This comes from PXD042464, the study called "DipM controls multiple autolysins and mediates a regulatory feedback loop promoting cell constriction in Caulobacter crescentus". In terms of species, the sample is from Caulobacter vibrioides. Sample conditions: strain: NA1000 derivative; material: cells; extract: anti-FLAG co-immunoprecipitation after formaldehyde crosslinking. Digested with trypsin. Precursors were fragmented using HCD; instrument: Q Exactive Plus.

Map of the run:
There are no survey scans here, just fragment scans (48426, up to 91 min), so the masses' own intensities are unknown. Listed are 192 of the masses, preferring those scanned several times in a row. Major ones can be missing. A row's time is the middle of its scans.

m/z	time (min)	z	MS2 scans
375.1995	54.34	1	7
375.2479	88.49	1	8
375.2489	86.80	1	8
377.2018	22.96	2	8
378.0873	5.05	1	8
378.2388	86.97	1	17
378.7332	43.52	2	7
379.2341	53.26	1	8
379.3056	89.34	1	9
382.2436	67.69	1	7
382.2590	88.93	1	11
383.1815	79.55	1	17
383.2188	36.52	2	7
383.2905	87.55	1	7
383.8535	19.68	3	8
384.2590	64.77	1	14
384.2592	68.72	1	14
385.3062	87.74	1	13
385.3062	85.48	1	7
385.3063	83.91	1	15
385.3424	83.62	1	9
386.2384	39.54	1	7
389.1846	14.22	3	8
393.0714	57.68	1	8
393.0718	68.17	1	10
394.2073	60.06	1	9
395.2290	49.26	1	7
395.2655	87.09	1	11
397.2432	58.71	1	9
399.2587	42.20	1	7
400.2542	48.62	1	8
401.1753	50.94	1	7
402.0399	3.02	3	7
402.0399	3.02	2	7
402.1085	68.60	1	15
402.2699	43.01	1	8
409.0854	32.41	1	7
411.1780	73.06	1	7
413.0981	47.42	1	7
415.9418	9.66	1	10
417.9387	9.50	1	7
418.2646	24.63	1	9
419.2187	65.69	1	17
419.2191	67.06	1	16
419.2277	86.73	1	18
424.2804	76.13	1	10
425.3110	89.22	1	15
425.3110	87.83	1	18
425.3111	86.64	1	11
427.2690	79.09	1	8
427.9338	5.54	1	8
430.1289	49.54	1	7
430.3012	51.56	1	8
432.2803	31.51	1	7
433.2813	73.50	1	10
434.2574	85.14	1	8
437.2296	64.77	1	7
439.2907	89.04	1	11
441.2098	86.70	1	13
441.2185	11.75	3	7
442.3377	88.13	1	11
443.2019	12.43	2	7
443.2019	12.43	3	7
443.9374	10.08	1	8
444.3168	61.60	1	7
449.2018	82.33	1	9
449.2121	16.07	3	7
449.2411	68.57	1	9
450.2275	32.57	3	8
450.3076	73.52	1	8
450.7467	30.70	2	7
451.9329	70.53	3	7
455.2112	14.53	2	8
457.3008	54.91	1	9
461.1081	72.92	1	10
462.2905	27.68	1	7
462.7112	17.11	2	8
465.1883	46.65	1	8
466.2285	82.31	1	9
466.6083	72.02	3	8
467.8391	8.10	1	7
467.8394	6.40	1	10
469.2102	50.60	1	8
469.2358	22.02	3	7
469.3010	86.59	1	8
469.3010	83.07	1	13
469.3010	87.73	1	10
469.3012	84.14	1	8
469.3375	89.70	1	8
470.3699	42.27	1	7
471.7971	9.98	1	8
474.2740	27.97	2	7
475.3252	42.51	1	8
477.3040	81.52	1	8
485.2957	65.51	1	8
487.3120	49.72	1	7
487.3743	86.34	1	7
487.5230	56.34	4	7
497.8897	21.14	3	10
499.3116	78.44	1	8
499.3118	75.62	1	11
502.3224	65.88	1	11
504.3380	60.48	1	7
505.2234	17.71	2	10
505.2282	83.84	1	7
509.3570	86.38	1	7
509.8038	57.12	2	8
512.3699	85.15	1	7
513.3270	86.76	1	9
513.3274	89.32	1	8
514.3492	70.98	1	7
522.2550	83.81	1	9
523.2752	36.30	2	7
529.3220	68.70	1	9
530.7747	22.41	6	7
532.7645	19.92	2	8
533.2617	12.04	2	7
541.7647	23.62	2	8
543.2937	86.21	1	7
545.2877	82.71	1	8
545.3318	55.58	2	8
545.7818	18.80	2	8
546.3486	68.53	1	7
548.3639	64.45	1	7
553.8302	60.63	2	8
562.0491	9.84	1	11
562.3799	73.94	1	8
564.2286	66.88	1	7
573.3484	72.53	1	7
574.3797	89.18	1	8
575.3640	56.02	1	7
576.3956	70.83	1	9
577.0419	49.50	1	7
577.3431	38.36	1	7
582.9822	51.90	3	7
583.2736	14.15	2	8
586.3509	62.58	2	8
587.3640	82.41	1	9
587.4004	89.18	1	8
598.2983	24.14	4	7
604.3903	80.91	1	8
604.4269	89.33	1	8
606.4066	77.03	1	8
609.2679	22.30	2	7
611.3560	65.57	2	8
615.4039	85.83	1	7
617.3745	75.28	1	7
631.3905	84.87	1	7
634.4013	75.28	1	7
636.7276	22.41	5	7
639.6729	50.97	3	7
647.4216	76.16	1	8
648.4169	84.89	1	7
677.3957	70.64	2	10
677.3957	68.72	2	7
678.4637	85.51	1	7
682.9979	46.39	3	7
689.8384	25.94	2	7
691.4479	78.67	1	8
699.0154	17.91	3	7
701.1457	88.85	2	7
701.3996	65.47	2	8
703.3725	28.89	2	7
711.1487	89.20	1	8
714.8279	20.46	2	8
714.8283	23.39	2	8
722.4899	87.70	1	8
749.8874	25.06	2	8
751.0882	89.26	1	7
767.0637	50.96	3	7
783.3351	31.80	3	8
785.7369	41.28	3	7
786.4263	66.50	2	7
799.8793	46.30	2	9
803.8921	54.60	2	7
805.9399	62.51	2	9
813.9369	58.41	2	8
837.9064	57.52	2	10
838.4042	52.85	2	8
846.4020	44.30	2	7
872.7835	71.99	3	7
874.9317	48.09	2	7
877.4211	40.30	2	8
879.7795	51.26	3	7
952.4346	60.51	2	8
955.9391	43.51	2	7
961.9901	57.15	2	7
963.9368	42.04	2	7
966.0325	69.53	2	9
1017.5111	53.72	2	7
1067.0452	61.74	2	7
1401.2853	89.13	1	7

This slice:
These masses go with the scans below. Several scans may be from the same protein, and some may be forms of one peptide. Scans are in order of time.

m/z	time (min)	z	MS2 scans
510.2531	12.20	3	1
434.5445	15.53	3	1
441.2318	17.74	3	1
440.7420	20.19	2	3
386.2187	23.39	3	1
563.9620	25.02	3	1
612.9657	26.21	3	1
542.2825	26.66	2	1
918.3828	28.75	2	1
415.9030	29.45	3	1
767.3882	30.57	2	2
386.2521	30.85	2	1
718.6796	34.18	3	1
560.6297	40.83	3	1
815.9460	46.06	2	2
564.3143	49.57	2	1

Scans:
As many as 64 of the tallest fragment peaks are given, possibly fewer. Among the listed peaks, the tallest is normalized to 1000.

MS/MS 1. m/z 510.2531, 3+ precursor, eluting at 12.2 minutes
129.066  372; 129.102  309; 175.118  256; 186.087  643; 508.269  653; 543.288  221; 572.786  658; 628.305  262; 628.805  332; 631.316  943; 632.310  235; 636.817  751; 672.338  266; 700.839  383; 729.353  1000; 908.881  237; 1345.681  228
Assignments: y1+ +R 175.118, y6+ 631.316, y9++ +IRD 508.269, y10++ +E 572.786, y11++ +Q 636.817, y12++ +A 672.338, y13++ +G 700.839, y14++ +G 729.353, b2+ +AG 129.066, b3+ +G 186.087, y11-NH3++ 628.305, y11-NH3++ 13C 628.805
Top hit: AGGAQEIRDPASSNR
Assignment confidence: 99%
From: Uncharacterized protein (CCNA_02295, A0A0H3C8Q2)

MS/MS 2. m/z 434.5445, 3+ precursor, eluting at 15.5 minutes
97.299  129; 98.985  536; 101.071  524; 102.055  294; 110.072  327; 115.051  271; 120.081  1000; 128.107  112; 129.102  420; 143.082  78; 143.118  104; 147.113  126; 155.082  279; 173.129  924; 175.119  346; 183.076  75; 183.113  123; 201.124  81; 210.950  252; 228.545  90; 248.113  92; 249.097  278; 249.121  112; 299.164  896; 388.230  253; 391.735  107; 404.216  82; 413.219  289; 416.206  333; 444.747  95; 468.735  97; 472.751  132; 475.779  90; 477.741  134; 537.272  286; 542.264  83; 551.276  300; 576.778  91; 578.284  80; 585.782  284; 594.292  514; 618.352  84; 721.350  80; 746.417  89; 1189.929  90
Assignments: y1+ +R 175.119, y4++ +HRE 299.164, y6++ +LD 413.219, y7++ +E 477.741, y8++ +F 551.276, y6-H2O++ 404.216, y7-H2O++ 468.735, y8-H2O++ 542.264, y9-NH3++ 578.284, b2-H2O+ 183.076, a1+ 102.055, Imm-H 110.072, Imm-F 120.081
Top hit: EAFELDHRER
Assignment confidence: 85%
From: TspO protein (CCNA_03369, A0A0H3CEQ4)

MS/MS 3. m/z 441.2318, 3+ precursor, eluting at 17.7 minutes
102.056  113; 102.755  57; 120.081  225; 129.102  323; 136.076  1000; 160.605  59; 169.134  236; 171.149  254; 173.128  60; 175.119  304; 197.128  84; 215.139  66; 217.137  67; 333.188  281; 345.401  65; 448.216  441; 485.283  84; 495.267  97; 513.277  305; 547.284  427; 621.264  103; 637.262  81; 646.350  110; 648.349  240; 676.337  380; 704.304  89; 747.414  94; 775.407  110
Assignments: y1+ +R 175.119, y3+ +AS 333.188, y4+ +D 448.216, y5+ +V 547.284, y6+ +V 646.350, b5+ 513.277, b6+ +Y 676.337, b7+ +V 775.407, b5-H2O+ 495.267, a5+ 485.283, a6+ 648.349, a7+ 747.414, Imm-Y 136.076
Top hit: RGPTTYVVDASR
Assignment confidence: 99%
From: Methionine synthase (CCNA_02221, A0A0H3CA50)

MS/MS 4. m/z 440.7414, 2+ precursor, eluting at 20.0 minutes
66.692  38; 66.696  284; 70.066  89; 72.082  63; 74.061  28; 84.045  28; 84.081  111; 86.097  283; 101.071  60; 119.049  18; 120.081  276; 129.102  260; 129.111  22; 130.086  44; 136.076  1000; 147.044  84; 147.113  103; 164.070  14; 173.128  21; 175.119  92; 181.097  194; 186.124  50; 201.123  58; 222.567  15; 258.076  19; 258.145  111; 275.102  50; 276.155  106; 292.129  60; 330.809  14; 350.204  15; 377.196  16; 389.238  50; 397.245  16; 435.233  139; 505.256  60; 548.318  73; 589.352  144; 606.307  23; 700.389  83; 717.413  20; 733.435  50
Assignments: y1+ +K 147.113, y2+ +E 276.155, y3+ +I 389.238, y5+ +SL 589.352, y6+ +Q 717.413, b2+ +YQ 292.129, y1-H2O+ 129.102, y1-NH3+ 130.086, y2-H2O+ 258.145, y6-NH3+ 700.389, y6-H2O++ 350.204, b2-NH3+ 275.102, internal SL-CO 173.128, internal SL 201.123, Imm-E-H2O 84.045, Imm-K-NH3 84.081, Imm-L/I 86.097, Imm-Q 101.071, Imm-Y 136.076
Top hit: YQSLIEK
Assignment confidence: 99%
From: Small ribosomal subunit protein uS15 (rpsO, B8GWZ1)

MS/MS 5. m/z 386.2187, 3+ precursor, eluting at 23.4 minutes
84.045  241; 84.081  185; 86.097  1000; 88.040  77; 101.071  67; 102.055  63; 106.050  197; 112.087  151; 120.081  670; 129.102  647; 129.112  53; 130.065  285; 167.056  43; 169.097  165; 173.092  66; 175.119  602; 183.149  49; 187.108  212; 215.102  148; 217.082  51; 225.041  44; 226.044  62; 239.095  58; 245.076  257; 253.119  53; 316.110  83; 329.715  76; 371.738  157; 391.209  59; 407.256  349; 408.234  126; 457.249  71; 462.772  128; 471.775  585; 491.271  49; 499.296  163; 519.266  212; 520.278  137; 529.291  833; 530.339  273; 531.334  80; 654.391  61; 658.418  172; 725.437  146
Assignments: y1+ +R 175.119, y6++ 371.738, y7++ +A 407.256, y8++ +E 471.775, y9++ +D 529.291, b2+ +VD 215.102, y6-NH3+ 725.437, y8-H2O++ 462.772, a2+ 187.108, internal DE-CO 217.082, internal DE 245.076, Imm-E-H2O 84.045, Imm-L/I 86.097, Imm-D 88.040, Imm-E 102.055, Imm-R-NH3 112.087, Imm-R 129.112
Top hit: VDEAANLLRR
Assignment confidence: 99%
From: Protein translocase subunit SecD (secD, A0A0H3C9Q4)

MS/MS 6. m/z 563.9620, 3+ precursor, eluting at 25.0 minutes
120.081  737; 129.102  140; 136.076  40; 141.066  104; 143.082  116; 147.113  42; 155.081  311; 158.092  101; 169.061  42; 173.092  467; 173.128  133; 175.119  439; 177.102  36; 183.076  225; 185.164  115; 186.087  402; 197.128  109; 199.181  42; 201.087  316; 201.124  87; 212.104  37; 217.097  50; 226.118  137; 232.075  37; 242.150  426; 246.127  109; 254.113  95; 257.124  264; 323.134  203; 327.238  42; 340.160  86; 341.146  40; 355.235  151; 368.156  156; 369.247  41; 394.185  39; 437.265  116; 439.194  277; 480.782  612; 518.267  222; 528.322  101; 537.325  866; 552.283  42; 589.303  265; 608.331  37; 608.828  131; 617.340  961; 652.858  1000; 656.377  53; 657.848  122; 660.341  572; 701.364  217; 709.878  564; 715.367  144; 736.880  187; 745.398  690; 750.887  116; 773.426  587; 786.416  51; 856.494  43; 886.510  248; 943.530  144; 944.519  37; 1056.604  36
Assignments: y1+ +R 175.119, y7++ 437.265, y8++ +S 480.782, y9++ +L 537.325, y10++ +C[Carbamidomethyl] 617.340, y11++ +A 652.858, y12++ +N 709.878, y13++ +A 745.398, b2+ +EA 201.087, y1-NH3+ 158.092, y4-NH3+ 528.322, y5-NH3+ 656.377, y7-NH3+ 856.494, y8-NH3+ 943.530, y10-H2O++ 608.331, y10-NH3++ 608.828, y12-NH3++ 701.364, y13-NH3++ 736.880, b2-H2O+ 183.076, b3-H2O+ 254.113, b4-H2O+ 368.156, b5-H2O+ 439.194, a2+ 173.092, internal LS-CO 173.128, internal AN 186.087, internal LS 201.124, internal AC[Carbamidomethyl] 232.075, internal AAN 257.124
Top hit: EAANAC[Carbamidomethyl]LSTVQTLRR
Assignment confidence: 99%
From: 6,7-dimethyl-8-ribityllumazine synthase 1 (ribH1, Q9A9S4)
Another precursor seems to contribute: AAVILAAGQGTR [z=2] - b2+ 143.082, b3+ 242.150, b4+ 355.235, y5+ 518.267, y6+ 589.303, y7+ 660.341, y8+ 773.426, y9+ 886.510

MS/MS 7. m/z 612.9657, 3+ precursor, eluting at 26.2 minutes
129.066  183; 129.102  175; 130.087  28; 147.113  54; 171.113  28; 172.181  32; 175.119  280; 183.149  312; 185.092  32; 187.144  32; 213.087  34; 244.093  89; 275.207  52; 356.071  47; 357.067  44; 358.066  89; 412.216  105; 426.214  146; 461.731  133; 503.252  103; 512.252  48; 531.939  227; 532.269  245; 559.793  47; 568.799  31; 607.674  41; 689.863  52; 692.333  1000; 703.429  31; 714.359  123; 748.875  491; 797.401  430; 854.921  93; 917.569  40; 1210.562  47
Assignments: no ion series assigned
Top hit: not identified

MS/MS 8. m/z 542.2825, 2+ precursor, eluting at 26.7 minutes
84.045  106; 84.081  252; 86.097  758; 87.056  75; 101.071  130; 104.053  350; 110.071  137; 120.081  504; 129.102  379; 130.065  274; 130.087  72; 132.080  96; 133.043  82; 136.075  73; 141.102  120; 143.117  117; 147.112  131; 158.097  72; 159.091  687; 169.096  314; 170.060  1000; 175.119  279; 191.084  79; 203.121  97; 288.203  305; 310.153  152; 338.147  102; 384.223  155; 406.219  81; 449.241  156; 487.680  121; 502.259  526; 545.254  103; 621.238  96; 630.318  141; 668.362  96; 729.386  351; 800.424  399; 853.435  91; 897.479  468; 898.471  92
Assignments: y1+ +R 175.119, y4+ +PTE 502.259, y5+ +Q 630.318, y6+ +V 729.386, y7+ +A 800.424, y8+ +P 897.479, y8++ 449.241, Imm-E-H2O 84.045, Imm-Q 101.071, Imm-W 159.091
Top hit: WPAVQPTER
Assignment confidence: 99%
From: protein O-GlcNAc transferase (CCNA_01164, A0A0H3C799)

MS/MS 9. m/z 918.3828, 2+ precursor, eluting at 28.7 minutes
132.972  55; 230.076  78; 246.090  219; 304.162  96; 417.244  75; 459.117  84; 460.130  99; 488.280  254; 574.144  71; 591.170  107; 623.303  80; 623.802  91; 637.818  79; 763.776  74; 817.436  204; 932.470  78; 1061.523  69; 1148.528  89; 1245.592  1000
Assignments: y2+ +ER 304.162, y3+ +I 417.244, y4+ +A 488.280, y7+ +TDI 817.436, y8+ +D 932.470, y9+ +E 1061.523, y10+ +S 1148.528, y11+ +P 1245.592, y11++ 623.303, b2+ +MN 246.090, b5+ +DDD 591.170, b4-NH3+ 459.117, b5-NH3+ 574.144, internal ND 230.076, internal NDDD 460.130, y11++ 13C 623.802
Top hit: MNDDDPSEDTDIAIER
Assignment confidence: 99%
From: Conserved coiled-coil domain protein (CCNA_03397, A0A0H3CBH5)

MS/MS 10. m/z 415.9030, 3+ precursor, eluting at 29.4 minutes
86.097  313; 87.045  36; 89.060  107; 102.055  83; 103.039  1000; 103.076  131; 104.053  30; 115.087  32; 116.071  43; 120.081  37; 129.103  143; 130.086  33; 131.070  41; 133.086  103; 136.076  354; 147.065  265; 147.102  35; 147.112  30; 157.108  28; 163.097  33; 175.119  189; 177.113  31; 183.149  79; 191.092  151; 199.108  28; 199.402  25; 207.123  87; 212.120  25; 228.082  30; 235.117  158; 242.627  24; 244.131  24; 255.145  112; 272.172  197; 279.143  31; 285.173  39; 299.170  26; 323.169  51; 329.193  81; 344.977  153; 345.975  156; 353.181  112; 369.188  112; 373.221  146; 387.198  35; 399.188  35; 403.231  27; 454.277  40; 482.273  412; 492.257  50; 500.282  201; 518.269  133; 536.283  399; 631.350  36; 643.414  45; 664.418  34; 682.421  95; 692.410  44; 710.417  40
Assignments: y1+ +R 175.119, y2+ +P 272.172, y3+ +T 373.221, y4+ +Y 536.283, b3+ +ETR 387.198, b4+ +L 500.282, b5++ +P 299.170, b6+ +I 710.417, y1-H2O+ 157.108, y2-NH3+ 255.145, y4-H2O+ 518.269, y5-H2O+ 631.350, b3-H2O+ 369.188, b4-H2O+ 482.273, b6-H2O+ 692.410, a1+ 102.055, a6+ 682.421, internal TP 199.108, Imm-L/I 86.097, Imm-Y 136.076
Top hit: ETRLPIYTPR
Assignment confidence: 99%
From: LasT-family rRNA methylase (CCNA_02605, A0A0H3CB27)

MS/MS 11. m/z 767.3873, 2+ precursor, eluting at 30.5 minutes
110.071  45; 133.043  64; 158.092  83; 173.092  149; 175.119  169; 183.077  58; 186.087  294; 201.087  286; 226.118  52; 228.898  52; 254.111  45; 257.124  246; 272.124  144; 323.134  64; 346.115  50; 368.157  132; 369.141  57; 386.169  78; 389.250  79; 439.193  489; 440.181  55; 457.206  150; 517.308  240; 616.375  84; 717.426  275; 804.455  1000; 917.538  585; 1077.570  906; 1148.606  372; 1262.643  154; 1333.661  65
Assignments: y1+ +R 175.119, y3+ +TL 389.250, y4+ +Q 517.308, y5+ +V 616.375, y6+ +T 717.426, y7+ +S 804.455, y8+ +L 917.538, y9+ +C[Carbamidomethyl] 1077.570, y10+ +A 1148.606, y11+ +N 1262.643, b2+ +EA 201.087, b3+ +A 272.124, b4+ +N 386.169, b5+ +A 457.206, y1-NH3+ 158.092, b2-H2O+ 183.077, b3-H2O+ 254.111, b4-H2O+ 368.157, b4-NH3+ 369.141, b5-H2O+ 439.193, b5-NH3+ 440.181, a2+ 173.092, internal AN 186.087, internal AAN 257.124, internal NAC[Carbamidomethyl] 346.115, Imm-C(cam) 133.043
Top hit: EAANAC[Carbamidomethyl]LSTVQTLR
Assignment confidence: 99%
From: 6,7-dimethyl-8-ribityllumazine synthase 1 (ribH1, Q9A9S4)

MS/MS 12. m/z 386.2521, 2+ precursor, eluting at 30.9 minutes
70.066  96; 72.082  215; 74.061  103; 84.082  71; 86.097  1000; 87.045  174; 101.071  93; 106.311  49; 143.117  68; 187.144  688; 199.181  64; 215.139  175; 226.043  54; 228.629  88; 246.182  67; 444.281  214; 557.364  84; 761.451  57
Assignments: y2+ +VK 246.182, y4+ +PT 444.281, y5+ +L 557.364, b2+ +TL 215.139, a1+ 74.061, a2+ 187.144, Imm-P 70.066, Imm-V 72.082, Imm-K-NH3 84.082, Imm-L/I 86.097
Top hit: TLLPTVK
Assignment confidence: 98%
From: L-sorbosone dehydrogenase (CCNA_00817, A0A0H3C4N5)

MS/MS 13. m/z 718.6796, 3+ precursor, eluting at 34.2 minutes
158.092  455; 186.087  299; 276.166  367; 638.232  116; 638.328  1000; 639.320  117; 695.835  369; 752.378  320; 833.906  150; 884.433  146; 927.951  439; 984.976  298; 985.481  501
Assignments: no ion series assigned
Top hit: no peptide assigned

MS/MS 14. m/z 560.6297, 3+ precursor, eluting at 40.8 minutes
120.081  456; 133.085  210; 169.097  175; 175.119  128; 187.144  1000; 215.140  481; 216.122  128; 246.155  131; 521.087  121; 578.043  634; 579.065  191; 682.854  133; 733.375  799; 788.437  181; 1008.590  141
Assignments: y1+ +R 175.119, y11++ 682.854, y12++ +T 733.375, b2+ +TI 215.140, a2+ 187.144, Imm-F 120.081
Top hit: TITYFPDRPDVLSR
Assignment confidence: 60%
From: Aminopeptidase N (pepN, P37893), if the peptide is right

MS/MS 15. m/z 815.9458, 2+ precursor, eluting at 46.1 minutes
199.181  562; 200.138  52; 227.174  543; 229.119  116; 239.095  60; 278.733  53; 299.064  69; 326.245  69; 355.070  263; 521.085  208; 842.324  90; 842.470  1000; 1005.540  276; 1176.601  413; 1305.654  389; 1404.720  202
Assignments: y8+ 842.470, y9+ +Y 1005.540, y11+ +GN 1176.601, y12+ +E 1305.654, y13+ +V 1404.720, b2+ +LI 227.174, b3+ +V 326.245, a2+ 199.181, internal VE 229.119
Top hit: LIVEGNYPEALSVAR
Assignment confidence: 90%
From: Methionine synthase (CCNA_02221, A0A0H3CA50)

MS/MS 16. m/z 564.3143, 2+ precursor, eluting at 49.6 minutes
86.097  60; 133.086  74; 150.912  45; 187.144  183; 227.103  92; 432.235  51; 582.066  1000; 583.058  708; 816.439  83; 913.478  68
Assignments: y3+ +WAR 432.235, y7+ 816.439, y8+ +P 913.478, a2+ 187.144, Imm-L/I 86.097
Top hit: TLPEIAAWAR
Assignment confidence: 90%
From: DUF1289 domain-containing protein (CCNA_01366, A0A0H3C6C6)

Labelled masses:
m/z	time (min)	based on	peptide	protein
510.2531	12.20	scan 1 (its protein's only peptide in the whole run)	AGGAQEIRDPASSNR	Uncharacterized protein (A0A0H3C8Q2) (rests on one peptide)
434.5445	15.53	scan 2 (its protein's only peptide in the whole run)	EAFELDHRER	TspO protein (A0A0H3CEQ4) (rests on one peptide)
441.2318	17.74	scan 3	RGPTTYVVDASR	Methionine synthase (A0A0H3CA50)
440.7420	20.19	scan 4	YQSLIEK	rpsO
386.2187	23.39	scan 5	VDEAANLLRR	secD
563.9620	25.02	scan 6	EAANAC[Carbamidomethyl]LSTVQTLRR	ribH1
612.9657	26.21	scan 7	not assigned	-
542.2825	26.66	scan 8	WPAVQPTER	protein O-GlcNAc transferase (A0A0H3C799)
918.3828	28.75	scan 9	MNDDDPSEDTDIAIER	Conserved coiled-coil domain protein (A0A0H3CBH5)
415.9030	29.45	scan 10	ETRLPIYTPR	LasT-family rRNA methylase (A0A0H3CB27)
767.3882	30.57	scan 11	EAANAC[Carbamidomethyl]LSTVQTLR	ribH1
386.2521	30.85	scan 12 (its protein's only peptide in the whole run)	TLLPTVK	L-sorbosone dehydrogenase (A0A0H3C4N5) (rests on one peptide)
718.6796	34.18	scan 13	not assigned	-
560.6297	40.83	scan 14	TITYFPDRPDVLSR (uncertain)	pepN, if the peptide is right
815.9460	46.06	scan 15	LIVEGNYPEALSVAR	Methionine synthase (A0A0H3CA50)
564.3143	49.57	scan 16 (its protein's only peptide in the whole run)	TLPEIAAWAR	DUF1289 domain-containing protein (A0A0H3C6C6) (rests on one peptide)

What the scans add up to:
- Scans 3 and 15: 2 peptides of Methionine synthase (CCNA_02221, A0A0H3CA50). These scans cover residues 27-41 and 510-521 of its 899 residues.
- Scans 6 and 11: 2 peptides of 6,7-dimethyl-8-ribityllumazine synthase 1 (ribH1, Q9A9S4). These scans cover residues 132-146 of its 153 residues.